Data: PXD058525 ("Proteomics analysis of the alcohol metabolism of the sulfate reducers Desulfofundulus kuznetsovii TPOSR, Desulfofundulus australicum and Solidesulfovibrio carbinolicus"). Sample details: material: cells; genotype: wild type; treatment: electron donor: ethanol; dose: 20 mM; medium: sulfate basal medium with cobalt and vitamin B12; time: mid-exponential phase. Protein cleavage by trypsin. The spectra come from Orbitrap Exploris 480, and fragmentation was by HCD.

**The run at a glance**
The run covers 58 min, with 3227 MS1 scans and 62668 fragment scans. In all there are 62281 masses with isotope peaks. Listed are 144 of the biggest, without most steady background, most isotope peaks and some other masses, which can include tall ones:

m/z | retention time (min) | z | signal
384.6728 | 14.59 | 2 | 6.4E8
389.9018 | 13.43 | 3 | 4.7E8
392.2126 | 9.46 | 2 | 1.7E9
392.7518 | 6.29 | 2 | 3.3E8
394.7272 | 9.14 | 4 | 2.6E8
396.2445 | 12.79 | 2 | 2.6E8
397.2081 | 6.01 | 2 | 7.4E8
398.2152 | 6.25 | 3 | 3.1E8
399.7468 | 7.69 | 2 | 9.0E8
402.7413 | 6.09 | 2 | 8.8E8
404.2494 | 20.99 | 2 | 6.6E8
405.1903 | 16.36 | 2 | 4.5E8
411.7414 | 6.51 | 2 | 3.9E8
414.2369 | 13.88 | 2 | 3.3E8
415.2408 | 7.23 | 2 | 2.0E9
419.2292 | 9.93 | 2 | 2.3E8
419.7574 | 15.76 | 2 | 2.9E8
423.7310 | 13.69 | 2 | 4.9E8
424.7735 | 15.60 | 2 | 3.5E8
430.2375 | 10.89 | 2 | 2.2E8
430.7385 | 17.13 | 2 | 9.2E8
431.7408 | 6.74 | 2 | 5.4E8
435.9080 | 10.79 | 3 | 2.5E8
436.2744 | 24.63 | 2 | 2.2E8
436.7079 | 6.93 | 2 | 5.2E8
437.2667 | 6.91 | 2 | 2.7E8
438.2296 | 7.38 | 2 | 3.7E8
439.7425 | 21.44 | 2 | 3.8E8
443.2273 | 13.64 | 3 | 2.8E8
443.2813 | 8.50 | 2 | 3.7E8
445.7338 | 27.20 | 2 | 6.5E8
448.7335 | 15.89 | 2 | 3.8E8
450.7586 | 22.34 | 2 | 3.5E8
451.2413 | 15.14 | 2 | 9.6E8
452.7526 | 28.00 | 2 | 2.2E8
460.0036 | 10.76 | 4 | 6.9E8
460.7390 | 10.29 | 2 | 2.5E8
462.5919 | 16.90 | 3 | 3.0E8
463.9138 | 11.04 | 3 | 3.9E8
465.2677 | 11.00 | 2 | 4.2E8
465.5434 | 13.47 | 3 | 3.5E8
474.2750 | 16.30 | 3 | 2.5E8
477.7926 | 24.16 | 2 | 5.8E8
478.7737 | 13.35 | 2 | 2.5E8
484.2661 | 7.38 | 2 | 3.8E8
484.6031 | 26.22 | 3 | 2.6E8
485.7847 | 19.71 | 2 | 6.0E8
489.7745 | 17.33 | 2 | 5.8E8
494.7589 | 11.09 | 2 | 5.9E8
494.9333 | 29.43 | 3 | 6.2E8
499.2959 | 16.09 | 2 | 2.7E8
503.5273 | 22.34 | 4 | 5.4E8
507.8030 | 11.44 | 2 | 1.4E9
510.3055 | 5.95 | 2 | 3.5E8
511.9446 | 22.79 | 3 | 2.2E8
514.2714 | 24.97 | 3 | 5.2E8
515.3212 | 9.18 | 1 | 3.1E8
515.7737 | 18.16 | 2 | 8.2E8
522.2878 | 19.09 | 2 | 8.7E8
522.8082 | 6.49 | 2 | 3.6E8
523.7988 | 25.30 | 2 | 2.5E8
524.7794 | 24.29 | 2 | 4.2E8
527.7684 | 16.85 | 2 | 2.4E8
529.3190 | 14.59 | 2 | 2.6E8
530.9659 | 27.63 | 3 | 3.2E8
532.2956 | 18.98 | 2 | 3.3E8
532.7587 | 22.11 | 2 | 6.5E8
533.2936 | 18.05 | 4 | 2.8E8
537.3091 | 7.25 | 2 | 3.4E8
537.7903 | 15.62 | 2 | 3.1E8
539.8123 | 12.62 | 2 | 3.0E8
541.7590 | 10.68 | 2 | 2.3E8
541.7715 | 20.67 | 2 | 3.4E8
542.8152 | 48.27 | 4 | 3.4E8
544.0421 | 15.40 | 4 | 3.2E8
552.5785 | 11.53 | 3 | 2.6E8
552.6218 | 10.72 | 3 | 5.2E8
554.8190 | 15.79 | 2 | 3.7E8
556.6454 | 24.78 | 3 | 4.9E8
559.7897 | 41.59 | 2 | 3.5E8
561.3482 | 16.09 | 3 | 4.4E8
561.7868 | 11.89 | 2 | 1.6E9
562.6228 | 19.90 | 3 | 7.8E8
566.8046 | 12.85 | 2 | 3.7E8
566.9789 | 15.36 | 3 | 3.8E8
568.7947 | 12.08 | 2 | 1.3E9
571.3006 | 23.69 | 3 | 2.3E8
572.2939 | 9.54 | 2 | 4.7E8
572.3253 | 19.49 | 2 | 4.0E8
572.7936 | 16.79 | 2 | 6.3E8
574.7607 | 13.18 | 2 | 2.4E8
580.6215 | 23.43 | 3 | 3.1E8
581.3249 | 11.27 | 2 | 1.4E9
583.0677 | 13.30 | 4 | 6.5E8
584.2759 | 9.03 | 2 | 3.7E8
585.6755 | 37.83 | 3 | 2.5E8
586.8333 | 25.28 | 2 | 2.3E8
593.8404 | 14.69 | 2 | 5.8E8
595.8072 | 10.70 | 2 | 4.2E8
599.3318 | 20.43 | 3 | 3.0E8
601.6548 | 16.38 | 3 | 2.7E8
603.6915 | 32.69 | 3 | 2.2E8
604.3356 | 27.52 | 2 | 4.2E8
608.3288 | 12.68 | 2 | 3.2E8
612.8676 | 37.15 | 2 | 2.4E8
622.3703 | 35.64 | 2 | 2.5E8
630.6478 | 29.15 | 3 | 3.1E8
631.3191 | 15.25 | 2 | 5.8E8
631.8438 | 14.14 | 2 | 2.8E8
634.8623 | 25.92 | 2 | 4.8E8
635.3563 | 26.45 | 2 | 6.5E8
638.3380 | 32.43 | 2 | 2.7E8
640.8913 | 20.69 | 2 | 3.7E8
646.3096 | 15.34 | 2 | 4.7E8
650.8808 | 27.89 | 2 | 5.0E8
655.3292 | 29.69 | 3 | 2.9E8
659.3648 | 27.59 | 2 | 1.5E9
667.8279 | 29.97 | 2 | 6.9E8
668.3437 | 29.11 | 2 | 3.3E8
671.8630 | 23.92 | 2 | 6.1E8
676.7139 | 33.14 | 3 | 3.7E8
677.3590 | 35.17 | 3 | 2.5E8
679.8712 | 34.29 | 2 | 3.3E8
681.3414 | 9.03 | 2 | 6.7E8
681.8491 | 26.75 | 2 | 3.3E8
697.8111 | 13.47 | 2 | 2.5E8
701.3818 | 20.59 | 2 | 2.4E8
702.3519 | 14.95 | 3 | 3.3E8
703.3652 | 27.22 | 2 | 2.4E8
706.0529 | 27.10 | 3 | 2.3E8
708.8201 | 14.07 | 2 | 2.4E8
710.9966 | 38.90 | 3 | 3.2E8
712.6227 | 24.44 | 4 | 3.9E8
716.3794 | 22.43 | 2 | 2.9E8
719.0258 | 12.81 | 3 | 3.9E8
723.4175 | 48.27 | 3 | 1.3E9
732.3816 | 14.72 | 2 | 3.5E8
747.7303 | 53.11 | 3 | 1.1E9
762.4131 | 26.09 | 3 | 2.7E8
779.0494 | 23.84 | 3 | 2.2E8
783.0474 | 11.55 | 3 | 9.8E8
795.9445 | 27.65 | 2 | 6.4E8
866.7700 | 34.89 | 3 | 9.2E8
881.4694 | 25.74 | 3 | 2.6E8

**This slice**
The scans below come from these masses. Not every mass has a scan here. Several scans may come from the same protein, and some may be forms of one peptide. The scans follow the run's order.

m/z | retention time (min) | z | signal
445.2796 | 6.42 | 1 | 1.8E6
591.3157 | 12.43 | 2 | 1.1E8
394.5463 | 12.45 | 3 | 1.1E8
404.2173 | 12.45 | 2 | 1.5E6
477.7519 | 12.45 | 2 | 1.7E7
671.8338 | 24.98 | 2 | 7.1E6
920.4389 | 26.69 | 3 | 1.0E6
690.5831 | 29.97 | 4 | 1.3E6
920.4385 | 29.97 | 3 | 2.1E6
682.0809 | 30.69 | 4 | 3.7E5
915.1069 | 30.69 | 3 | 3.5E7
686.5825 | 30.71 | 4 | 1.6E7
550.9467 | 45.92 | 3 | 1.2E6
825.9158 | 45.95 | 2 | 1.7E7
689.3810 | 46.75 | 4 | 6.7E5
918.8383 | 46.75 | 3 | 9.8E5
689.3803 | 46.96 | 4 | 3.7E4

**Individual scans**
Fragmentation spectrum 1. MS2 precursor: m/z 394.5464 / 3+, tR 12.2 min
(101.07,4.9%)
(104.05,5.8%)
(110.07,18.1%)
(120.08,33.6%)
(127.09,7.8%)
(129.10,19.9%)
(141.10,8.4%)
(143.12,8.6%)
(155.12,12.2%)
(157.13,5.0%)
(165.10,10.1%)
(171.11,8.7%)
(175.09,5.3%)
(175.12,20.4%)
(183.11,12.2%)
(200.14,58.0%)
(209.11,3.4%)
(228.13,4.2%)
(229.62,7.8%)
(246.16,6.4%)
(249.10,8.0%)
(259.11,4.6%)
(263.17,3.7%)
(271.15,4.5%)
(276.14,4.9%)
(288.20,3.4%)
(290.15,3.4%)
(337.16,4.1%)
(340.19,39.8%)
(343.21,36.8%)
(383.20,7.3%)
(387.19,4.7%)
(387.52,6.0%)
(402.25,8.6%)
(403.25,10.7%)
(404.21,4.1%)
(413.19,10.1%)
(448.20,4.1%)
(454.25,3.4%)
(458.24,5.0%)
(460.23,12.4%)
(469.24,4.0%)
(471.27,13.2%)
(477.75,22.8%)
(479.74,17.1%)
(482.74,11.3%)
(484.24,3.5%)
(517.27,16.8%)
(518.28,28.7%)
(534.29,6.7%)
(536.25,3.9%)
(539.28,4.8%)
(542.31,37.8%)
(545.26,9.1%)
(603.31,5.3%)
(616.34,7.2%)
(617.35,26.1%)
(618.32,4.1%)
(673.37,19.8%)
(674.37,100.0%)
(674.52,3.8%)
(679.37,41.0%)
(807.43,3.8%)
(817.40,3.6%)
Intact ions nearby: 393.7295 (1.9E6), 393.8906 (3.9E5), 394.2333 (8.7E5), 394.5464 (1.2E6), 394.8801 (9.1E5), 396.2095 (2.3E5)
Sequences that fit:
1. NIFQHAQPAR: confident, 99%
From: 2-amino-3,7-dideoxy-D-threo-hept-6-ulosonate synthase (C3Y92_17720, A0A4P6HNZ3, Solidesulfovibrio carbinolicus)
Fragment ions: 101.07 = immonium Q, 110.07 = immonium H, 120.08 = immonium F, 175.12 = y_1, 200.14 = a_2, 209.11 = internal-HA, 228.13 = b_2, 246.16 = y_2, 276.14 = internal-FQ, 337.16 = internal-QHA, 340.19 = y_6++, 343.21 = y_3, 404.21 = y_7++, 413.19 = internal-FQH, 454.25 = y_4-NH3, 460.23 = b_8-NH3++, 469.24 = y_8-NH3++, 471.27 = y_4, 477.75 = y_8++, 534.29 = y_9++, 542.31 = y_5, 679.37 = y_6, 807.43 = y_7

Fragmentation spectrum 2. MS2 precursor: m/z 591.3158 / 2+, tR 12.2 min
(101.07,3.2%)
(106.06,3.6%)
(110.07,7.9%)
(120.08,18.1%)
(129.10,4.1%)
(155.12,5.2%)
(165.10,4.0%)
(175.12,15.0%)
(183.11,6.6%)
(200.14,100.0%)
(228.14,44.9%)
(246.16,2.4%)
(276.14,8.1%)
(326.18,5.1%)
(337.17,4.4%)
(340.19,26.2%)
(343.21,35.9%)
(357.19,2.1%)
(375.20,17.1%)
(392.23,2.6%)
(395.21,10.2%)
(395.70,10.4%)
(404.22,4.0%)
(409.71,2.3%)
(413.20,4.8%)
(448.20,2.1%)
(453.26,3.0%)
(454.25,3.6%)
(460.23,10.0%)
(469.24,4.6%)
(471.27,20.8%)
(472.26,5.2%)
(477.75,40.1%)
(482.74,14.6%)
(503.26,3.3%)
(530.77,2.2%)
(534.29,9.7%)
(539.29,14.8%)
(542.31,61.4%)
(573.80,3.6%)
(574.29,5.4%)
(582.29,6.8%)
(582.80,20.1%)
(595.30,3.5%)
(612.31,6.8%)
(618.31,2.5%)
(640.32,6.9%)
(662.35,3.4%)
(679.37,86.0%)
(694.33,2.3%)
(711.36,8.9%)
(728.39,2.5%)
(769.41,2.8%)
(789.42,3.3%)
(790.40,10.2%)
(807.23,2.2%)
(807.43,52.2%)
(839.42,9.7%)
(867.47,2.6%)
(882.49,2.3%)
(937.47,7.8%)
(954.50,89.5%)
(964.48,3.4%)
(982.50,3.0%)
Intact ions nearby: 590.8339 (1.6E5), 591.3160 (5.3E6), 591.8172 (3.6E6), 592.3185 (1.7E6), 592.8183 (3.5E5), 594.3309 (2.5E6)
The same neutral mass as scan 1, in a different charge state and at about the same time. Recurring here: scan 1's y_4, y_5, y_6, y_6++, y_7, y_7++, y_8++ and y_9++.
Sequences that fit:
1. NIFQHAQPAR: confident, 99%
From: 2-amino-3,7-dideoxy-D-threo-hept-6-ulosonate synthase (C3Y92_17720, A0A4P6HNZ3, Solidesulfovibrio carbinolicus)
Fragment ions: 101.07 = immonium Q, 110.07 = immonium H, 120.08 = immonium F, 175.12 = y_1, 200.14 = a_2, 228.14 = b_2, 246.16 = y_2, 276.14 = internal-FQ, 326.18 = y_3-NH3, 337.17 = internal-QHA, 340.19 = y_6++, 343.21 = y_3, 357.19 = b_3-H2O, 375.20 = b_3, 395.70 = y_7-NH3++, 404.22 = y_7++, 413.20 = internal-FQH, 453.26 = y_4-H2O, 454.25 = y_4-NH3, 460.23 = b_8-NH3++, 471.27 = y_4, 477.75 = y_8++, 503.26 = b_4, 534.29 = y_9++, 542.31 = y_5, 582.80 = prec-NH3++, 640.32 = b_5, 662.35 = y_6-NH3, 679.37 = y_6, 694.33 = b_6-NH3, 711.36 = b_6, 790.40 = y_7-NH3, 807.43 = y_7, 839.42 = b_7, 937.47 = y_8-NH3, 954.50 = y_8

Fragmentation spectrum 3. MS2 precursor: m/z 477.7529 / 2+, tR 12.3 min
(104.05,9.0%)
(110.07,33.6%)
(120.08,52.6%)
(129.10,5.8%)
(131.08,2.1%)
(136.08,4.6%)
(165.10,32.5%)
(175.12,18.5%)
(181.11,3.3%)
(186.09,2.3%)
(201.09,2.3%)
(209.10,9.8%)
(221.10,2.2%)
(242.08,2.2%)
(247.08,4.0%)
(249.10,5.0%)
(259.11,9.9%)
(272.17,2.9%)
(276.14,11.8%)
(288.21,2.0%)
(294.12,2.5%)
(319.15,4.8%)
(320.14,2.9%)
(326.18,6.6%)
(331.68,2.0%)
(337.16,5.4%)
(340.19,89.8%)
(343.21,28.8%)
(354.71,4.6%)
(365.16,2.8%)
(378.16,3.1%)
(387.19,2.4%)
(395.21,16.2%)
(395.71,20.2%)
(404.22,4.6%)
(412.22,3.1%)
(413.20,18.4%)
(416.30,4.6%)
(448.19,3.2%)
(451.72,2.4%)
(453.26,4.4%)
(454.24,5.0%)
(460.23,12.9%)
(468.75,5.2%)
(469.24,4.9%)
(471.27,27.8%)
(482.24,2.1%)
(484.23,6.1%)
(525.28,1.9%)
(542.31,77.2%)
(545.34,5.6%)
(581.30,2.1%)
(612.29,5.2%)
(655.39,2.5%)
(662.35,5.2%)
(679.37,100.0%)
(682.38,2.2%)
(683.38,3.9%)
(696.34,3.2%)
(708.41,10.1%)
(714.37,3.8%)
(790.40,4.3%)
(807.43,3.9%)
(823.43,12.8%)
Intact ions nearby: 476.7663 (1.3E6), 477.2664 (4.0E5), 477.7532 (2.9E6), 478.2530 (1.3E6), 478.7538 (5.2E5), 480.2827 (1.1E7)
Against scan 2, this peptide measures about 227.13 Da lighter. The two peak together, so the shorter may have broken off the longer in the ion source. Recurring here: scan 2's y_1, y_3, y_4, y_5, y_6, y_6++, y_7 and y_7++. Shifted by that mass: scan 2's b_4 to 276.14 (b_2 here), b_5 to 413.20 (b_3 here), b_6 to 484.23 (b_4 here), b_7 to 612.29 (b_5 here).
Sequences that fit:
1. FQHAQPAR: confident, 99%
From: 2-amino-3,7-dideoxy-D-threo-hept-6-ulosonate synthase (C3Y92_17720, A0A4P6HNZ3, Solidesulfovibrio carbinolicus)
Fragment ions: 110.07 = immonium H, 120.08 = immonium F, 175.12 = y_1, 181.11 = internal-HA-CO, 209.10 = internal-HA, 259.11 = b_2-NH3, 276.14 = b_2, 326.18 = y_3-NH3, 331.68 = y_6-NH3++, 337.16 = internal-QHA, 340.19 = y_6++, 343.21 = y_3, 395.71 = y_7-NH3++, 404.22 = y_7++, 413.20 = b_3, 453.26 = y_4-H2O, 454.24 = y_4-NH3, 468.75 = prec-H2O++, 469.24 = prec-NH3++, 471.27 = y_4, 484.23 = b_4, 525.28 = y_5-NH3, 542.31 = y_5, 612.29 = b_5, 662.35 = y_6-NH3, 679.37 = y_6, 790.40 = y_7-NH3, 807.43 = y_7

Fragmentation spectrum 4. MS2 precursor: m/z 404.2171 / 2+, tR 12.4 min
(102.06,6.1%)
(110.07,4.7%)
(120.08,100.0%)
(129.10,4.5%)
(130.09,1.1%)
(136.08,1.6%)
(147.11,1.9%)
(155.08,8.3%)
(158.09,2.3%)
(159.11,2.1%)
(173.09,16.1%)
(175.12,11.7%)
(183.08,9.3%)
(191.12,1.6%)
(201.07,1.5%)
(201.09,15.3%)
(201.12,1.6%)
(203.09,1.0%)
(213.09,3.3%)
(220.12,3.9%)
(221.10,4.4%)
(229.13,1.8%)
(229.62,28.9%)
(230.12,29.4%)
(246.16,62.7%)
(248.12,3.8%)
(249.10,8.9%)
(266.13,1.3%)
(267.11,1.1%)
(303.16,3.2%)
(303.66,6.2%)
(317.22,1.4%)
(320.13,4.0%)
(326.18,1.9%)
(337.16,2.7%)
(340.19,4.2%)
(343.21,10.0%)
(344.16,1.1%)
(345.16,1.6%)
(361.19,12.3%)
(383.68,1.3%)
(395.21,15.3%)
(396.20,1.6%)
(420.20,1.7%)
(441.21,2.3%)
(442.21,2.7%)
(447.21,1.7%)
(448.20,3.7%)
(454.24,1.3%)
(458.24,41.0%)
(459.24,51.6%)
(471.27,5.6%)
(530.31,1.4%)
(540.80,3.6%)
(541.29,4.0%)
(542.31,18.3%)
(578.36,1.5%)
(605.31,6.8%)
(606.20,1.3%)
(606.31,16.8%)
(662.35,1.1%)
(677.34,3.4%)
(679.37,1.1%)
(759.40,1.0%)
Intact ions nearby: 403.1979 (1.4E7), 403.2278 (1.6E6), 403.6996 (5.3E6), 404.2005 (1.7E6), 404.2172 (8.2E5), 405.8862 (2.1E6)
Against scan 3, this peptide measures about 147.07 Da lighter. The two peak together, so the shorter may have broken off the longer in the ion source. Recurring here: scan 3's y_1, y_3, y_4, y_5, y_6 and y_6++. Moved by the same mass: scan 3's b_3 to 266.13 (b_2 here), b_4 to 337.16 (b_3 here).
Sequences that fit:
1. QHAQPAR: confident, 99%
From: 2-amino-3,7-dideoxy-D-threo-hept-6-ulosonate synthase (C3Y92_17720, A0A4P6HNZ3, Solidesulfovibrio carbinolicus)
Fragment ions: 110.07 = immonium H, 158.09 = y_1-NH3, 175.12 = y_1, 229.13 = y_2-NH3, 246.16 = y_2, 248.12 = b_2-H2O, 249.10 = b_2-NH3, 266.13 = b_2, 320.13 = b_3-NH3, 326.18 = y_3-NH3, 337.16 = b_3, 340.19 = y_6++, 343.21 = y_3, 395.21 = prec-H2O++, 447.21 = b_4-H2O, 448.20 = b_4-NH3, 454.24 = y_4-NH3, 471.27 = y_4, 542.31 = y_5, 662.35 = y_6-NH3, 679.37 = y_6

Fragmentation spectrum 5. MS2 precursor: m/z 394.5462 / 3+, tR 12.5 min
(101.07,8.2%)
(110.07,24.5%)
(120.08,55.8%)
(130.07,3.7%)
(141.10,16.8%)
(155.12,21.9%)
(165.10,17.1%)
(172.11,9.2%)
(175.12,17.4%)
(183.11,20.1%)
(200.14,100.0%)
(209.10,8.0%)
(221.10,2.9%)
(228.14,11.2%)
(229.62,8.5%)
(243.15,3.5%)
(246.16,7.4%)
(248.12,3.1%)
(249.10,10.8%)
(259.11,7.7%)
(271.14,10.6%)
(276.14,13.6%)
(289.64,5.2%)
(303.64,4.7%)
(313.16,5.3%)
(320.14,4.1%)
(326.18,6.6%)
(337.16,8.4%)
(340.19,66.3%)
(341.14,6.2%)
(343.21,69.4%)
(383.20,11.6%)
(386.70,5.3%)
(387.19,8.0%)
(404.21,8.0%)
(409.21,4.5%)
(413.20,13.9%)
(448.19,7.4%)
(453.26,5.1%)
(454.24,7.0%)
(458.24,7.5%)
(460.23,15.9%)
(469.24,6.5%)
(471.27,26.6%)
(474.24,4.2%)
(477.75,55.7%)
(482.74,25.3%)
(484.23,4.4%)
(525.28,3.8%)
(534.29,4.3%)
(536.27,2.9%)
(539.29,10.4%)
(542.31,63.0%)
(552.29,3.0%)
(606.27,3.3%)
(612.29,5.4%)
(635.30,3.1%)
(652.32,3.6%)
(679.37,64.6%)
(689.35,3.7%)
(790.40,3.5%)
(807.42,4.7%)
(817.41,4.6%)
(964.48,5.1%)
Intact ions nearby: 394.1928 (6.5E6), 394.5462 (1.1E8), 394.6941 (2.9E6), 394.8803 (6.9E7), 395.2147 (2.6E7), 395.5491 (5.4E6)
Same neutral mass as scan 2, in a different charge state and at about the same time. Recurring here: that scan's y_4, y_5, y_6, y_6++, y_7, y_7++, y_8++ and y_9++.
Sequences that fit:
1. NIFQHAQPAR: confident, 99%
From: 2-amino-3,7-dideoxy-D-threo-hept-6-ulosonate synthase (C3Y92_17720, A0A4P6HNZ3, Solidesulfovibrio carbinolicus)
Fragment ions: 101.07 = immonium Q, 110.07 = immonium H, 120.08 = immonium F, 172.11 = y_3++, 175.12 = y_1, 200.14 = a_2, 209.10 = internal-HA, 228.14 = b_2, 246.16 = y_2, 276.14 = internal-FQ, 326.18 = y_3-NH3, 337.16 = internal-QHA, 340.19 = y_6++, 343.21 = y_3, 404.21 = y_7++, 413.20 = internal-FQH, 453.26 = y_4-H2O, 454.24 = y_4-NH3, 460.23 = b_8-NH3++, 469.24 = y_8-NH3++, 471.27 = y_4, 477.75 = y_8++, 484.23 = internal-FQHA, 525.28 = y_5-NH3, 534.29 = y_9++, 542.31 = y_5, 679.37 = y_6, 790.40 = y_7-NH3, 807.42 = y_7

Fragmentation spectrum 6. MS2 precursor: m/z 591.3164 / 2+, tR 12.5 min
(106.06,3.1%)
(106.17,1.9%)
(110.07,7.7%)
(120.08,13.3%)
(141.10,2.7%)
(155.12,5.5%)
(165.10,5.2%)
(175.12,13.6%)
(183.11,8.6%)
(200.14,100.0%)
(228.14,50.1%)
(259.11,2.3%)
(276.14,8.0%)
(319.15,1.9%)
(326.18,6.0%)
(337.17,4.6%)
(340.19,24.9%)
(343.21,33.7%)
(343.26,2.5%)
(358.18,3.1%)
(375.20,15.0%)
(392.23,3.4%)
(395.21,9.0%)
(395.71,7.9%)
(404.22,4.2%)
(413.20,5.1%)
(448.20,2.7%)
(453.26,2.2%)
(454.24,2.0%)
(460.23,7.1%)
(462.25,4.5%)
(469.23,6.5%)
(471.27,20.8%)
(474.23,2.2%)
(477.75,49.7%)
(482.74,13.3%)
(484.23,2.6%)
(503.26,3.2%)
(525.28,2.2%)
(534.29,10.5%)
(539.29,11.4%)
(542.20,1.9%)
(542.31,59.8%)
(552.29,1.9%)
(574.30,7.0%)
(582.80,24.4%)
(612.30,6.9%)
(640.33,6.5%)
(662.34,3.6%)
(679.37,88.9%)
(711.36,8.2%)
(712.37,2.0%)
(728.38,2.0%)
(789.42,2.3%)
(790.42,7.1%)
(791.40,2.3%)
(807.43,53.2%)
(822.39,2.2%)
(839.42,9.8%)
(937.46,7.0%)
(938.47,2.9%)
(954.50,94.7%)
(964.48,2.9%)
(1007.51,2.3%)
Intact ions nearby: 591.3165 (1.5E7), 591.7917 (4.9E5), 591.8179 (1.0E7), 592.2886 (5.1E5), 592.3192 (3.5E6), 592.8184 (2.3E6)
The same neutral mass as scan 1, at another charge and at about the same time. Shared peaks include that scan's y_4, y_5, y_6, y_6++, y_7, y_7++, y_8++ and y_9++.
Sequences that fit:
1. NIFQHAQPAR: confident, 99%
From: 2-amino-3,7-dideoxy-D-threo-hept-6-ulosonate synthase (C3Y92_17720, A0A4P6HNZ3, Solidesulfovibrio carbinolicus)
Fragment ions: 110.07 = immonium H, 120.08 = immonium F, 175.12 = y_1, 200.14 = a_2, 228.14 = b_2, 276.14 = internal-FQ, 326.18 = y_3-NH3, 337.17 = internal-QHA, 340.19 = y_6++, 343.21 = y_3, 358.18 = b_3-NH3, 375.20 = b_3, 395.71 = y_7-NH3++, 404.22 = y_7++, 413.20 = internal-FQH, 453.26 = y_4-H2O, 454.24 = y_4-NH3, 460.23 = b_8-NH3++, 469.23 = y_8-NH3++, 471.27 = y_4, 477.75 = y_8++, 484.23 = internal-FQHA, 503.26 = b_4, 525.28 = y_5-NH3, 534.29 = y_9++, 542.31 = y_5, 582.80 = prec-NH3++, 640.33 = b_5, 662.34 = y_6-NH3, 679.37 = y_6, 711.36 = b_6, 807.43 = y_7, 822.39 = b_7-NH3, 839.42 = b_7, 954.50 = y_8, 1007.51 = b_9

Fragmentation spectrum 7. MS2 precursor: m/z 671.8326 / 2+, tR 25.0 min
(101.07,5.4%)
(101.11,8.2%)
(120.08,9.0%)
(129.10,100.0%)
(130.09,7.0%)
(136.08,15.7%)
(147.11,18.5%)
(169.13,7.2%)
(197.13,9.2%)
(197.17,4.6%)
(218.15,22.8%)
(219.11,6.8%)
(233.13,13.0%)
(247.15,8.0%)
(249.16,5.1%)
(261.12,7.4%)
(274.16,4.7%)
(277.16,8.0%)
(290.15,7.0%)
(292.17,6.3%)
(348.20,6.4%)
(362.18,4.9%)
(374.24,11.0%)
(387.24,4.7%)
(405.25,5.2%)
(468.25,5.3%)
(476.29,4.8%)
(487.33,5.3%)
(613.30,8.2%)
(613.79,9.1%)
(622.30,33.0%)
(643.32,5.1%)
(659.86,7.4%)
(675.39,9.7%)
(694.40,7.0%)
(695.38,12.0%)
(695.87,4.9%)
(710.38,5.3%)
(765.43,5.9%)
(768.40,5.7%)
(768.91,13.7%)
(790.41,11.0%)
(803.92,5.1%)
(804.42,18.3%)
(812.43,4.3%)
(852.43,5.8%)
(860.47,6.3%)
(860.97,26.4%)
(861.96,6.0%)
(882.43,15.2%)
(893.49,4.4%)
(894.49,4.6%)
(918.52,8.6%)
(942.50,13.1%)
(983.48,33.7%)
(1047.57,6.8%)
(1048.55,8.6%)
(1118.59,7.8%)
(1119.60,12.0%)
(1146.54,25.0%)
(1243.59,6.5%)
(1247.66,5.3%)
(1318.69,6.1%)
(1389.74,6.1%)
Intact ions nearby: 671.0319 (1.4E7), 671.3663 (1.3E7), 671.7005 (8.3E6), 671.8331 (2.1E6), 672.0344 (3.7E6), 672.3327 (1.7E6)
Sequences that fit:
1. VPYTGDIESFSK: confident, 99%
From: 2-amino-3,7-dideoxy-D-threo-hept-6-ulosonate synthase (C3Y92_17720, A0A4P6HNZ3, Solidesulfovibrio carbinolicus)
Fragment ions: 101.11 = immonium K, 120.08 = immonium F, 129.10 = y_1-H2O, 130.09 = y_1-NH3, 136.08 = immonium Y, 147.11 = y_1, 169.13 = a_2, 197.13 = b_2, 468.25 = y_4, 613.30 = y_11-H2O++, 613.79 = y_11-H2O++ iso1, 622.30 = y_11++, 710.38 = y_6, 882.43 = y_8, 983.48 = y_9, 1146.54 = y_10, 1243.59 = y_11
Apparently also in the isolation window: KYLAFAAQAEKDGMIGVAK (3+, m/z 671.03): 218.15 = y_2, 292.17 = b_2, 374.24 = y_4, 405.25 = b_3, 476.29 = b_4, 487.33 = y_5, 675.39 = y_7, 694.40 = b_6, 765.43 = b_7, 790.41 = y_8, 893.49 = b_8, 918.52 = y_9, 1118.59 = y_11

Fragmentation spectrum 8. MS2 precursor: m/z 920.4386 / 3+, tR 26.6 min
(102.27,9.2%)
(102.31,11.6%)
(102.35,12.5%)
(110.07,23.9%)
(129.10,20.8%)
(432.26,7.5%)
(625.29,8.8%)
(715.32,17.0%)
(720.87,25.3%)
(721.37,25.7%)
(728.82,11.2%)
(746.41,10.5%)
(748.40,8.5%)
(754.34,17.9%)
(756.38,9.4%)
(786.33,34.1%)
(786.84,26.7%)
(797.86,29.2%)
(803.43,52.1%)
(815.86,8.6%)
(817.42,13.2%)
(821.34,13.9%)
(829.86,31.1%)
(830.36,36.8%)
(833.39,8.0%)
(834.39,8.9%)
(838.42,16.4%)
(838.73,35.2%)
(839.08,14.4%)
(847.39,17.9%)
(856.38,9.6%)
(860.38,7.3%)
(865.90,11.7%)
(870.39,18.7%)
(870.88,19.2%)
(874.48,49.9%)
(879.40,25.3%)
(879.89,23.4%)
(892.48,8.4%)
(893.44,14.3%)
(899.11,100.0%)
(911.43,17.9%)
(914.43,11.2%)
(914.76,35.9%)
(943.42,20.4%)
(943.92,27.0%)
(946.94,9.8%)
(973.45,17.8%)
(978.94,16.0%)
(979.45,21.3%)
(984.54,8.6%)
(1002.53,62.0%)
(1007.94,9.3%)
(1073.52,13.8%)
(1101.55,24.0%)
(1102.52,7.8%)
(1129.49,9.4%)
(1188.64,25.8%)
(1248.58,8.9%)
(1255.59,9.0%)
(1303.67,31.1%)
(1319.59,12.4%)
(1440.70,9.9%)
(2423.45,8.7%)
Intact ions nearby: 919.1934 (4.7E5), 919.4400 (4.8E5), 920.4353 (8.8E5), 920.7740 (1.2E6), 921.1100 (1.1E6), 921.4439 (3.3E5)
Sequences that fit:
1. MDNDRDLLQM(ox)AHDSVQAGGSGLSIGR: probable, 90%
From: 2-amino-3,7-dideoxy-D-threo-hept-6-ulosonate synthase (C3Y92_17720, A0A4P6HNZ3, Solidesulfovibrio carbinolicus)
Fragment ions: 110.07 = immonium H, 432.26 = y_4, 720.87 = y_15++, 721.37 = y_15++ iso1, 728.82 = b_12++, 746.41 = y_8, 756.38 = y_16++, 786.33 = b_13++, 803.43 = y_9, 821.34 = b_14-NH3++, 829.86 = b_14++, 830.36 = b_14++ iso1, 838.42 = y_24+++, 860.38 = b_7, 870.39 = b_15-H2O++, 870.88 = b_15-NH3++, 874.48 = y_10, 879.40 = b_15++, 899.11 = prec-CH4SO+++, 914.43 = prec-H2O+++, 914.76 = prec-NH3+++, 943.42 = b_16++, 943.92 = b_16++ iso1, 973.45 = b_8, 978.94 = b_17++, 979.45 = b_17++ iso1, 984.54 = y_11-H2O, 1002.53 = y_11, 1188.64 = y_13, 1248.58 = y_24-NH3++, 1255.59 = b_24-H2O++, 1303.67 = y_14, 1319.59 = b_11, 1440.70 = y_15

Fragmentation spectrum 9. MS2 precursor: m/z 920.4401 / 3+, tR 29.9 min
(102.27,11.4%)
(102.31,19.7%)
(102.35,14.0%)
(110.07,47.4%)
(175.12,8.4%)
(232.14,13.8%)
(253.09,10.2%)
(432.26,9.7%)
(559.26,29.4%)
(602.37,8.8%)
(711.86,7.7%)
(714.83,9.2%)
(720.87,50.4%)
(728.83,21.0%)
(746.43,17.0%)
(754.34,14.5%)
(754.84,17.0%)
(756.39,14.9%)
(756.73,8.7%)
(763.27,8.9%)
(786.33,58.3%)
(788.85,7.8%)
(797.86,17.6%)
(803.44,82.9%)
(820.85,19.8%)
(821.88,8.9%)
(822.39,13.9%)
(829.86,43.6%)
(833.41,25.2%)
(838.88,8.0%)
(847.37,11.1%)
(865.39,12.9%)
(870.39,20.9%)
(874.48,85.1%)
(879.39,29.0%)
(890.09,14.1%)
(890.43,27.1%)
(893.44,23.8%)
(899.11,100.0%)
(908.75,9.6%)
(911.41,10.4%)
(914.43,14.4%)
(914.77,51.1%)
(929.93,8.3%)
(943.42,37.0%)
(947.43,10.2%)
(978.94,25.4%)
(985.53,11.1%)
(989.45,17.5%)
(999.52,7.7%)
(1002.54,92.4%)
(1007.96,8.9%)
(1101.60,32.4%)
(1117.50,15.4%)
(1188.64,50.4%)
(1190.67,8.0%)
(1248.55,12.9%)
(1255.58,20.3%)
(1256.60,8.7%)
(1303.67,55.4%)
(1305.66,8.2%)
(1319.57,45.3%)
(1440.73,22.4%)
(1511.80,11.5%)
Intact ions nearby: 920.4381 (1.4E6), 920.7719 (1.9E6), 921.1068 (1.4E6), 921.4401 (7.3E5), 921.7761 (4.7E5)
Same precursor as scan 8, but 3 min later. A modification may sit on another residue here, which would move the fragments between the two sites. Shared peaks include scan 8's y_9, y_10, y_11, y_13, y_14, y_15, y_15++ and y_16++.
Sequences that fit:
1. M(ox)DNDRDLLQMAHDSVQAGGSGLSIGR: confident, 99%
From: 2-amino-3,7-dideoxy-D-threo-hept-6-ulosonate synthase (C3Y92_17720, A0A4P6HNZ3, Solidesulfovibrio carbinolicus)
Fragment ions: 110.07 = immonium H, 175.12 = y_1, 232.14 = y_2, 253.09 = internal-HD, 432.26 = y_4, 559.26 = b_9++, 602.37 = y_6, 711.86 = y_15-H2O++, 720.87 = y_15++, 728.83 = b_12++, 746.43 = y_8, 756.39 = y_16++, 763.27 = b_6, 786.33 = b_13++, 803.44 = y_9, 820.85 = b_14-H2O++, 829.86 = b_14++, 870.39 = b_15-H2O++, 874.48 = y_10, 879.39 = b_15++, 899.11 = prec-CH4SO+++, 914.43 = prec-H2O+++, 914.77 = prec-NH3+++, 943.42 = b_16++, 978.94 = b_17++, 989.45 = b_8, 1002.54 = y_11, 1101.60 = y_12, 1117.50 = b_9, 1188.64 = y_13, 1248.55 = b_10, 1255.58 = b_24-H2O++, 1303.67 = y_14, 1319.57 = b_11, 1440.73 = y_15

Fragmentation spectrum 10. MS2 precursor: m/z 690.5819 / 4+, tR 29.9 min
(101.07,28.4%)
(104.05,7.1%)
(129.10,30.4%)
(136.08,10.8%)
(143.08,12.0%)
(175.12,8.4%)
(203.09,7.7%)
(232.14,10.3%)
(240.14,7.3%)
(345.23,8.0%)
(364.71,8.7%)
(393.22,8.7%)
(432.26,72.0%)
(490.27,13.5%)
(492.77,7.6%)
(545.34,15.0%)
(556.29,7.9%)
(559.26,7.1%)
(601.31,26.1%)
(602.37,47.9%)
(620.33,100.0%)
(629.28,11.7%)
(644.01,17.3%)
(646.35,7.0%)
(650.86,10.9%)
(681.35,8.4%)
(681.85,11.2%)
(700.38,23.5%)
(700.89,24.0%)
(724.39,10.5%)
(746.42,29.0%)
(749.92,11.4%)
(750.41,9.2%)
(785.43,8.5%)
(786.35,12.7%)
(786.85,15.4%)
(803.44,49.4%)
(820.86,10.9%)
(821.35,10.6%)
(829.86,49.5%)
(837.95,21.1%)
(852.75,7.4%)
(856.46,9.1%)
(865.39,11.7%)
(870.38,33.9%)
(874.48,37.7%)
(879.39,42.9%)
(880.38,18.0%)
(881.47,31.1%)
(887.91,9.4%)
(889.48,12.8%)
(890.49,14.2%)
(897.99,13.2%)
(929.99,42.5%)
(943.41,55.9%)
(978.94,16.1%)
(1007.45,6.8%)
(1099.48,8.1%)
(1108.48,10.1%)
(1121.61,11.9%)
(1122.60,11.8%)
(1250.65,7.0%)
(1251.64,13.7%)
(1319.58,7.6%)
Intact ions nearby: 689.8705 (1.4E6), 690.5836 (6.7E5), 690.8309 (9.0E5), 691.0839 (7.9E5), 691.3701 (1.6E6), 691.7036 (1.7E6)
The same neutral mass as scan 9, at another charge and at about the same time. Shared peaks include that scan's b_17++, y_1, y_2, y_4, y_6, y_8, y_9 and y_10.
Sequences that fit:
1. M(ox)DNDRDLLQMAHDSVQAGGSGLSIGR: probable, 90%
2. MDNDRDLLQM(ox)AHDSVQAGGSGLSIGR: unlikely, 10%
From: 2-amino-3,7-dideoxy-D-threo-hept-6-ulosonate synthase (C3Y92_17720, A0A4P6HNZ3, Solidesulfovibrio carbinolicus)
Fragment ions under the best match: 101.07 = immonium Q, 104.05 = immonium M, 175.12 = y_1, 203.09 = internal-MA, 232.14 = y_2, 345.23 = y_3, 364.71 = y_8-H2O++, 393.22 = y_9-H2O++, 432.26 = y_4, 492.77 = y_11-H2O++, 545.34 = y_5, 559.26 = b_9++, 602.37 = y_6, 629.28 = b_16+++, 746.42 = y_8, 785.43 = y_9-H2O, 803.44 = y_9, 820.86 = b_14-H2O++, 821.35 = b_14-NH3++, 829.86 = b_14++, 856.46 = y_10-H2O, 870.38 = b_15-H2O++, 874.48 = y_10, 879.39 = b_15++, 943.41 = b_16++, 978.94 = b_17++, 1007.45 = b_18++, 1099.48 = b_9-H2O, 1319.58 = b_11

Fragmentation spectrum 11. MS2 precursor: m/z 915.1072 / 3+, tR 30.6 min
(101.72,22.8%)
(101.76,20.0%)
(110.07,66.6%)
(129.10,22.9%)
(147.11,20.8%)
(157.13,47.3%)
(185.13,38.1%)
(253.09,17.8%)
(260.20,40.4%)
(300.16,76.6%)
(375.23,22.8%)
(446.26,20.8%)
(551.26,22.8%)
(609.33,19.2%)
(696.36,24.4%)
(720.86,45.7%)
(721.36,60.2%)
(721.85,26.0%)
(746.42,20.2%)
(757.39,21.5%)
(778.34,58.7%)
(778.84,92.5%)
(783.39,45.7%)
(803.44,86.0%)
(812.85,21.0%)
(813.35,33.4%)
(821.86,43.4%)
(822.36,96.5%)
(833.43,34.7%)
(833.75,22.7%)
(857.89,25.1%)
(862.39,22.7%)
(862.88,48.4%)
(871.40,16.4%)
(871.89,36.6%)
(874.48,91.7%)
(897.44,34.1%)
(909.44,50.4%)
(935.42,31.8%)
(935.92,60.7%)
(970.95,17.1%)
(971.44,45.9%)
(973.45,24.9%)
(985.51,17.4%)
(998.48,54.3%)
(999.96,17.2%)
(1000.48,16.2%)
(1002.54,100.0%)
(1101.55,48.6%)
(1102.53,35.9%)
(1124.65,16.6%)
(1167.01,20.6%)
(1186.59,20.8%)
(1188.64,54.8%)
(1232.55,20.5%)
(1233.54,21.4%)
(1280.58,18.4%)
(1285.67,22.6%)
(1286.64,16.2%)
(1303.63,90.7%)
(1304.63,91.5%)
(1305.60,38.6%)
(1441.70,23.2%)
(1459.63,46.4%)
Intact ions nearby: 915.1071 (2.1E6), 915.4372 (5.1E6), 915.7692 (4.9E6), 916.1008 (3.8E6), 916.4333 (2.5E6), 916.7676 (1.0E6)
Against scan 8, the neutral mass is about 15.99 Da lighter. Recurring here: that scan's b_8, y_8, y_9, y_10, y_11 and y_13. Shifted by that mass, divided by the ion's charge: scan 8's b_13++ to 778.34, b_14++ to 821.86, b_15++ to 871.40, b_16++ to 935.42, b_17++ to 970.95.
Sequences that fit:
1. MDNDRDLLQMAHDSVQAGGSGLSIGR: probable, 90%
From: 2-amino-3,7-dideoxy-D-threo-hept-6-ulosonate synthase (C3Y92_17720, A0A4P6HNZ3, Solidesulfovibrio carbinolicus)
Fragment ions: 110.07 = immonium H, 551.26 = b_9++, 746.42 = y_8, 778.34 = b_13++, 778.84 = b_13++ iso1, 803.44 = y_9, 812.85 = b_14-H2O++, 813.35 = b_14-NH3++, 821.86 = b_14++, 862.39 = b_15-H2O++, 862.88 = b_15-NH3++, 871.40 = b_15++, 874.48 = y_10, 909.44 = prec-NH3+++, 935.42 = b_16++, 935.92 = b_16++ iso1, 970.95 = b_17++, 973.45 = b_8, 985.51 = y_11-NH3, 1002.54 = y_11, 1188.64 = y_13, 1232.55 = b_10, 1233.54 = b_10 iso1, 1285.67 = y_14-H2O, 1286.64 = y_14-NH3

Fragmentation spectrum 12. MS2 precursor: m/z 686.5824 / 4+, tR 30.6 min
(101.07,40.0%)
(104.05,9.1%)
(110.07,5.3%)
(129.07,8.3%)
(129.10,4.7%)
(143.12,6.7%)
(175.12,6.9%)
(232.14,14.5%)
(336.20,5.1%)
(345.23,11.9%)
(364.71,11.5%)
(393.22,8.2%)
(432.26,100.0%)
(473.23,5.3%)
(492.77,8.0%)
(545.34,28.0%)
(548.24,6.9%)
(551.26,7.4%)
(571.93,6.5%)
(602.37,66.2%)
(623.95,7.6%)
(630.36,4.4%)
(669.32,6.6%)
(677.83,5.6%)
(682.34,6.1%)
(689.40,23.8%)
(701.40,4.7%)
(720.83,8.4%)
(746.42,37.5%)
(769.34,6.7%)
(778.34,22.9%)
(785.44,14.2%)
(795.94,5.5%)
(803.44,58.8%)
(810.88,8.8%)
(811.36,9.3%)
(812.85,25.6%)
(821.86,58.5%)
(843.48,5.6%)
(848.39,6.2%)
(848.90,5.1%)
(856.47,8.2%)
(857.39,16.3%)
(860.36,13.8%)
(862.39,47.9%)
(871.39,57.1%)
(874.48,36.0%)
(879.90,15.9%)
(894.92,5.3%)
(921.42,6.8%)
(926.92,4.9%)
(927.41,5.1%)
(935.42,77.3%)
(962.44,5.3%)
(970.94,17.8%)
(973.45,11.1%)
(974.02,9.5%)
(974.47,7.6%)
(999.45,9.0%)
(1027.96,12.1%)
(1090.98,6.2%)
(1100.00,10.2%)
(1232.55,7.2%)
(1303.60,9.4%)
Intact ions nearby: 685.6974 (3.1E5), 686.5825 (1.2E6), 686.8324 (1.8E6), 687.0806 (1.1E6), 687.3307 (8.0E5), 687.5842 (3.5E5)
The same neutral mass as scan 11, at another charge and at about the same time. Recurring here: scan 11's b_13++, b_14++, b_15++, b_16++, b_17++, y_8, y_9 and y_10.
Sequences that fit:
1. MDNDRDLLQMAHDSVQAGGSGLSIGR: confident, 99%
From: 2-amino-3,7-dideoxy-D-threo-hept-6-ulosonate synthase (C3Y92_17720, A0A4P6HNZ3, Solidesulfovibrio carbinolicus)
Fragment ions: 101.07 = immonium Q, 104.05 = immonium M, 110.07 = immonium H, 129.07 = internal-AG, 175.12 = y_1, 232.14 = y_2, 336.20 = y_7-H2O++, 345.23 = y_3, 364.71 = y_8-H2O++, 393.22 = y_9-H2O++, 432.26 = y_4, 492.77 = y_11-H2O++, 545.34 = y_5, 548.24 = b_14+++, 551.26 = b_9++, 602.37 = y_6, 623.95 = b_16+++, 689.40 = y_7, 720.83 = b_12++, 746.42 = y_8, 769.34 = b_13-H2O++, 778.34 = b_13++, 785.44 = y_9-H2O, 803.44 = y_9, 812.85 = b_14-H2O++, 821.86 = b_14++, 856.47 = y_10-H2O, 860.36 = b_7, 862.39 = b_15-H2O++, 871.39 = b_15++, 874.48 = y_10, 926.92 = b_16-NH3++, 935.42 = b_16++, 970.94 = b_17++, 973.45 = b_8, 999.45 = b_18++, 1027.96 = b_19++, 1090.98 = b_21-H2O++, 1100.00 = b_21++, 1232.55 = b_10, 1303.60 = b_11

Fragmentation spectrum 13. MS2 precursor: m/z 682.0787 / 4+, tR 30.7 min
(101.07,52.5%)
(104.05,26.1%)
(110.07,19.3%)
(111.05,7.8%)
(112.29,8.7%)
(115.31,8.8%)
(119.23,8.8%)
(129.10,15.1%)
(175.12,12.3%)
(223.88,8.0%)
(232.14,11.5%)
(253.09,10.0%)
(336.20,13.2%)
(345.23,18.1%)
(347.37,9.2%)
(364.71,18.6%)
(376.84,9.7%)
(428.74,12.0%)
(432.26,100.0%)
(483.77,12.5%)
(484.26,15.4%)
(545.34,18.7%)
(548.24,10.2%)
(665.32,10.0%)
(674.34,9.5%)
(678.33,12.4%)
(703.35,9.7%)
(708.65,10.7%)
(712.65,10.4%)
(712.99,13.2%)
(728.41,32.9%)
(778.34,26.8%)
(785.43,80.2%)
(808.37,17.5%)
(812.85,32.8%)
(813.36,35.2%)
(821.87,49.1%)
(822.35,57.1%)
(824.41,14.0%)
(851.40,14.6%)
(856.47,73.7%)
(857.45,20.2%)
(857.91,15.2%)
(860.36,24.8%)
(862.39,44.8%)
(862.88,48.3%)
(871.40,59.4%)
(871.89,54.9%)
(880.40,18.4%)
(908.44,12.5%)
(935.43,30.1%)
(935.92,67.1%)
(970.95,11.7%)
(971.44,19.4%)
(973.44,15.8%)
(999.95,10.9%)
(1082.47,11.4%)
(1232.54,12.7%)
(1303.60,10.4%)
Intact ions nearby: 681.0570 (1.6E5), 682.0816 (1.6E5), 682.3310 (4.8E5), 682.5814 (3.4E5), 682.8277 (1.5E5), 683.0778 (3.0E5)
Compared with scan 11, this peptide measures about 18.01 Da lighter. Shared peaks include scan 11's b_8, b_10, b_13++, b_14++, b_15++, b_16++ and b_17++. Moved by the same mass: scan 11's y_8 to 728.41, y_9 to 785.43, y_10 to 856.47.
Sequences that fit:
1. MDNDRDLLQMAHDSVQAGGS(-h2o)GLSIGR: probable, 85%
From: 2-amino-3,7-dideoxy-D-threo-hept-6-ulosonate synthase (C3Y92_17720, A0A4P6HNZ3, Solidesulfovibrio carbinolicus)
Fragment ions: 101.07 = immonium Q, 104.05 = immonium M, 110.07 = immonium H, 175.12 = y_1, 232.14 = y_2, 253.09 = internal-HD, 336.20 = y_7++, 345.23 = y_3, 364.71 = y_8++, 428.74 = y_10++, 432.26 = y_4, 483.77 = y_11-H2O++, 484.26 = y_11-NH3++, 545.34 = y_5, 548.24 = b_14+++, 703.35 = y_15-NH3++, 708.65 = b_20+++, 728.41 = y_8, 778.34 = b_13++, 785.43 = y_9, 812.85 = b_14-H2O++, 821.87 = b_14++, 856.47 = y_10, 860.36 = b_7, 862.39 = b_15-H2O++, 862.88 = b_15-NH3++, 871.40 = b_15++, 935.43 = b_16++, 970.95 = b_17++, 973.44 = b_8, 1082.47 = b_21-NH3++, 1232.54 = b_10, 1303.60 = b_11

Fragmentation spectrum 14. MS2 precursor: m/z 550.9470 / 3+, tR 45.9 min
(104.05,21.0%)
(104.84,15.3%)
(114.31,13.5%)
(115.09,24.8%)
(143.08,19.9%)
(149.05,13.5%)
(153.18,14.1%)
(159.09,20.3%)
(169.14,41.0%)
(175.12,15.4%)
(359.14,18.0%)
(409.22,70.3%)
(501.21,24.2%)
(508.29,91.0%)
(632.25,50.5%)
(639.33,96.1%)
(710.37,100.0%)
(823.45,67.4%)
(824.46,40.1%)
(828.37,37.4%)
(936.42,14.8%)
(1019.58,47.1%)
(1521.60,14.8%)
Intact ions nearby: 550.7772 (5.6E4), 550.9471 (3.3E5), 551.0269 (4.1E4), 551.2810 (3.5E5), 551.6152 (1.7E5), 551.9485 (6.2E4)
Sequences that fit:
1. AADWGMPVLAMVYAR: confident, 99%
From: 2-amino-3,7-dideoxy-D-threo-hept-6-ulosonate synthase (C3Y92_17720, A0A4P6HNZ3, Solidesulfovibrio carbinolicus)
Fragment ions: 104.05 = immonium M, 115.09 = a_2, 143.08 = b_2, 159.09 = immonium W, 175.12 = y_1, 359.14 = internal-DWG, 409.22 = y_3, 501.21 = b_5, 508.29 = y_4, 632.25 = b_6, 639.33 = y_5, 710.37 = y_6, 823.45 = y_7, 828.37 = b_8, 1019.58 = y_9

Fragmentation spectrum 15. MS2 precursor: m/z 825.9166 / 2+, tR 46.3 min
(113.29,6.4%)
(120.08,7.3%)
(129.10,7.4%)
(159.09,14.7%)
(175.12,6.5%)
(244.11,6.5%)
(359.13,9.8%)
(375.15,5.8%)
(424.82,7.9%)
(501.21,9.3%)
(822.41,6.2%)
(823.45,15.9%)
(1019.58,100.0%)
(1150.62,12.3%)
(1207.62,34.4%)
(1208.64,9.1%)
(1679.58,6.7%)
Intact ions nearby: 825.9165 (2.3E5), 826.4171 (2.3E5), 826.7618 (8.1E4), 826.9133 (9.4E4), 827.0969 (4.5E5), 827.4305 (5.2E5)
The same neutral mass as scan 14, at another charge and at about the same time. Recurring here: scan 14's b_5, y_1, y_7 and y_9.
Sequences that fit:
1. AADWGMPVLAMVYAR: probable, 90%
From: 2-amino-3,7-dideoxy-D-threo-hept-6-ulosonate synthase (C3Y92_17720, A0A4P6HNZ3, Solidesulfovibrio carbinolicus)
Fragment ions: 159.09 = immonium W, 175.12 = y_1, 244.11 = internal-WG, 501.21 = b_5, 823.45 = y_7, 1019.58 = y_9, 1150.62 = y_10

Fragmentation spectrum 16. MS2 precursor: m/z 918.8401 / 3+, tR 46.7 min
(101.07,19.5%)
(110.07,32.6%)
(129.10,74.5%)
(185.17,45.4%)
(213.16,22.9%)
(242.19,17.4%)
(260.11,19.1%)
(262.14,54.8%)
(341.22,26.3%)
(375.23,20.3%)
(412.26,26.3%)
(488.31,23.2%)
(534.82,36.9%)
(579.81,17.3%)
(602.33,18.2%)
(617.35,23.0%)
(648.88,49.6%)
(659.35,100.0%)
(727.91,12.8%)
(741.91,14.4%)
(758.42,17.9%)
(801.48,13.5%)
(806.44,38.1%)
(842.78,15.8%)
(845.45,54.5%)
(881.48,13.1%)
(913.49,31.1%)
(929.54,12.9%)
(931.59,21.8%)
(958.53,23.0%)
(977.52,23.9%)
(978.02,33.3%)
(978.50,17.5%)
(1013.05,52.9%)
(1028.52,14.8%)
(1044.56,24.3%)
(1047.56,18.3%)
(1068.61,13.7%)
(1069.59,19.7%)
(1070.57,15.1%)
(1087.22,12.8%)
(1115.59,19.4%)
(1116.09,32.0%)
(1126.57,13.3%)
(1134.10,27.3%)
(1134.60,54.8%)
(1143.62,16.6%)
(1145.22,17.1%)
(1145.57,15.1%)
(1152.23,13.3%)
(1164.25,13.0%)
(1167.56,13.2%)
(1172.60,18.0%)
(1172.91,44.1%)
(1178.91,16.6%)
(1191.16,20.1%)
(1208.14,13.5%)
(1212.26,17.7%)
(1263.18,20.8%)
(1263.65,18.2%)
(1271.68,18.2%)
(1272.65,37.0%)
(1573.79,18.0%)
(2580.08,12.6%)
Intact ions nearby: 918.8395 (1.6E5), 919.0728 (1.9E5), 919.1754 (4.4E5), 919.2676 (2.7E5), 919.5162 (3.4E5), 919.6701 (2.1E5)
Sequences that fit:
1. IVQALHGIVHLDWEVDQALELLKD: confident, 99%
From: 2-amino-3,7-dideoxy-D-threo-hept-6-ulosonate synthase (C3Y92_17720, A0A4P6HNZ3, Solidesulfovibrio carbinolicus)
Fragment ions: 101.07 = immonium Q, 110.07 = immonium H, 185.17 = a_2, 213.16 = b_2, 242.19 = internal-LK, 262.14 = y_2, 341.22 = b_3, 375.23 = y_3, 412.26 = b_4, 488.31 = y_4, 534.82 = b_10++, 617.35 = y_5, 648.88 = b_12++, 741.91 = b_13++, 801.48 = y_7, 806.44 = b_14++, 913.49 = b_16++, 929.54 = y_8, 931.59 = b_9, 977.52 = b_17++, 978.02 = b_17++ iso1, 1013.05 = b_18++, 1044.56 = y_9, 1068.61 = b_10, 1069.59 = b_19++, 1115.59 = y_19++, 1116.09 = y_19++ iso1, 1134.10 = b_20++, 1134.60 = b_20++ iso1, 1143.62 = y_10, 1263.18 = y_22-NH3++, 1271.68 = y_22++, 1272.65 = y_11, 1573.79 = y_13

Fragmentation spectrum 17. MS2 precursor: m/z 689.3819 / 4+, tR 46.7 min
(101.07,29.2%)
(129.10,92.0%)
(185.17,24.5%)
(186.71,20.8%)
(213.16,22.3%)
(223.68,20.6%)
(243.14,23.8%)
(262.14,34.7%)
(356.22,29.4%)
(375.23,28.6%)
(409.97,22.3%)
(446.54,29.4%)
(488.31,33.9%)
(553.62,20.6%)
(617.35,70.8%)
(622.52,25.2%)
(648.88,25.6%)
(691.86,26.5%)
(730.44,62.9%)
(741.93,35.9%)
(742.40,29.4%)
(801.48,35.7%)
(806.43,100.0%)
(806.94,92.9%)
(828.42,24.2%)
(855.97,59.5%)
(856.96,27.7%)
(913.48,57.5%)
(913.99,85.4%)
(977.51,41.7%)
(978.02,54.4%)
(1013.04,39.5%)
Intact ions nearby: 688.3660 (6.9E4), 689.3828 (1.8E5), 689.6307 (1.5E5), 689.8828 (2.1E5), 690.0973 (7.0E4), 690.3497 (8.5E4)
The same neutral mass as scan 16, at another charge and at about the same time. The peaks in common include that scan's b_16++, b_17++, b_18++, y_2, y_3, y_4, y_5 and y_7.
Sequences that fit:
1. IVQALHGIVHLDWEVDQALELLKD: confident, 99%
From: 2-amino-3,7-dideoxy-D-threo-hept-6-ulosonate synthase (C3Y92_17720, A0A4P6HNZ3, Solidesulfovibrio carbinolicus)
Fragment ions: 101.07 = immonium Q, 185.17 = a_2, 213.16 = b_2, 243.14 = internal-LE, 262.14 = y_2, 356.22 = internal-LEL, 375.23 = y_3, 488.31 = y_4, 617.35 = y_5, 648.88 = b_12++, 730.44 = y_6, 741.93 = b_13++, 801.48 = y_7, 806.43 = b_14++, 855.97 = b_15++, 913.48 = b_16++, 913.99 = b_16++ iso1, 977.51 = b_17++, 1013.04 = b_18++

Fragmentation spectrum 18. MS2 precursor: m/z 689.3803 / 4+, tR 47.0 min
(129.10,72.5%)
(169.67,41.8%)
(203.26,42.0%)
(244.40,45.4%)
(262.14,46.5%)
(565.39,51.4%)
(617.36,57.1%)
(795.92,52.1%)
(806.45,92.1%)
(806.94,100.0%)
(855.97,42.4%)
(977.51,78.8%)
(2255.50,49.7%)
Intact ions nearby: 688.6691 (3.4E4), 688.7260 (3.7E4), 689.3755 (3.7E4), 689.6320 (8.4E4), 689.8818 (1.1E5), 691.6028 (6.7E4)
The same neutral mass as scan 16, at another charge and at about the same time. Recurring here: scan 16's b_14++, b_17++, y_2 and y_5.
Sequences that fit:
1. IVQALHGIVHLDWEVDQALELLKD: possible, 60%
From: 2-amino-3,7-dideoxy-D-threo-hept-6-ulosonate synthase (C3Y92_17720, A0A4P6HNZ3, Solidesulfovibrio carbinolicus), if the peptide is right
Fragment ions: 262.14 = y_2, 617.36 = y_5, 806.45 = b_14++, 855.97 = b_15++, 977.51 = b_17++

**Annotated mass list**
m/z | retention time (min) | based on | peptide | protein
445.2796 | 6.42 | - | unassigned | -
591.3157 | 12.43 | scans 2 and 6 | NIFQHAQPAR | 2-amino-3,7-dideoxy-D-threo-hept-6-ulosonate synthase (A0A4P6HNZ3)
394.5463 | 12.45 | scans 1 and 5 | NIFQHAQPAR | 2-amino-3,7-dideoxy-D-threo-hept-6-ulosonate synthase (A0A4P6HNZ3)
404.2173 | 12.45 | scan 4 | QHAQPAR | 2-amino-3,7-dideoxy-D-threo-hept-6-ulosonate synthase (A0A4P6HNZ3)
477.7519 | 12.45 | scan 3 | FQHAQPAR | 2-amino-3,7-dideoxy-D-threo-hept-6-ulosonate synthase (A0A4P6HNZ3)
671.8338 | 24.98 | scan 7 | VPYTGDIESFSK | 2-amino-3,7-dideoxy-D-threo-hept-6-ulosonate synthase (A0A4P6HNZ3)
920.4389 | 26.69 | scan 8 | MDNDRDLLQM(ox)AHDSVQAGGSGLSIGR | 2-amino-3,7-dideoxy-D-threo-hept-6-ulosonate synthase (A0A4P6HNZ3)
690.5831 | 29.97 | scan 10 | M(ox)DNDRDLLQMAHDSVQAGGSGLSIGR (site uncertain) | 2-amino-3,7-dideoxy-D-threo-hept-6-ulosonate synthase (A0A4P6HNZ3)
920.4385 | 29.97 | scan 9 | M(ox)DNDRDLLQMAHDSVQAGGSGLSIGR | 2-amino-3,7-dideoxy-D-threo-hept-6-ulosonate synthase (A0A4P6HNZ3)
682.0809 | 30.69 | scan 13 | MDNDRDLLQMAHDSVQAGGS(-h2o)GLSIGR | 2-amino-3,7-dideoxy-D-threo-hept-6-ulosonate synthase (A0A4P6HNZ3)
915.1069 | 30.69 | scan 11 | MDNDRDLLQMAHDSVQAGGSGLSIGR | 2-amino-3,7-dideoxy-D-threo-hept-6-ulosonate synthase (A0A4P6HNZ3)
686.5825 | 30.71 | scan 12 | MDNDRDLLQMAHDSVQAGGSGLSIGR | 2-amino-3,7-dideoxy-D-threo-hept-6-ulosonate synthase (A0A4P6HNZ3)
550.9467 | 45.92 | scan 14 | AADWGMPVLAMVYAR | 2-amino-3,7-dideoxy-D-threo-hept-6-ulosonate synthase (A0A4P6HNZ3)
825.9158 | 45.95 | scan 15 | AADWGMPVLAMVYAR | 2-amino-3,7-dideoxy-D-threo-hept-6-ulosonate synthase (A0A4P6HNZ3)
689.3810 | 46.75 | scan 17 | IVQALHGIVHLDWEVDQALELLKD | 2-amino-3,7-dideoxy-D-threo-hept-6-ulosonate synthase (A0A4P6HNZ3)
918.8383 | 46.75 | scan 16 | IVQALHGIVHLDWEVDQALELLKD | 2-amino-3,7-dideoxy-D-threo-hept-6-ulosonate synthase (A0A4P6HNZ3)
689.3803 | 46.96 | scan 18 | IVQALHGIVHLDWEVDQALELLKD (uncertain) | 2-amino-3,7-dideoxy-D-threo-hept-6-ulosonate synthase (A0A4P6HNZ3), if the peptide is right

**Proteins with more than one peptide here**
- Scans 1, 2, 3, 4, 5, 6, 7, 8, 9, 10, 11, 12, 13, 14, 15, 16 and 17: 7 peptides of 2-amino-3,7-dideoxy-D-threo-hept-6-ulosonate synthase (C3Y92_17720, A0A4P6HNZ3, Solidesulfovibrio carbinolicus). These scans cover residues 134-148, 178-189 and 206-265 of its 265 residues. Scan 18 may belong here too.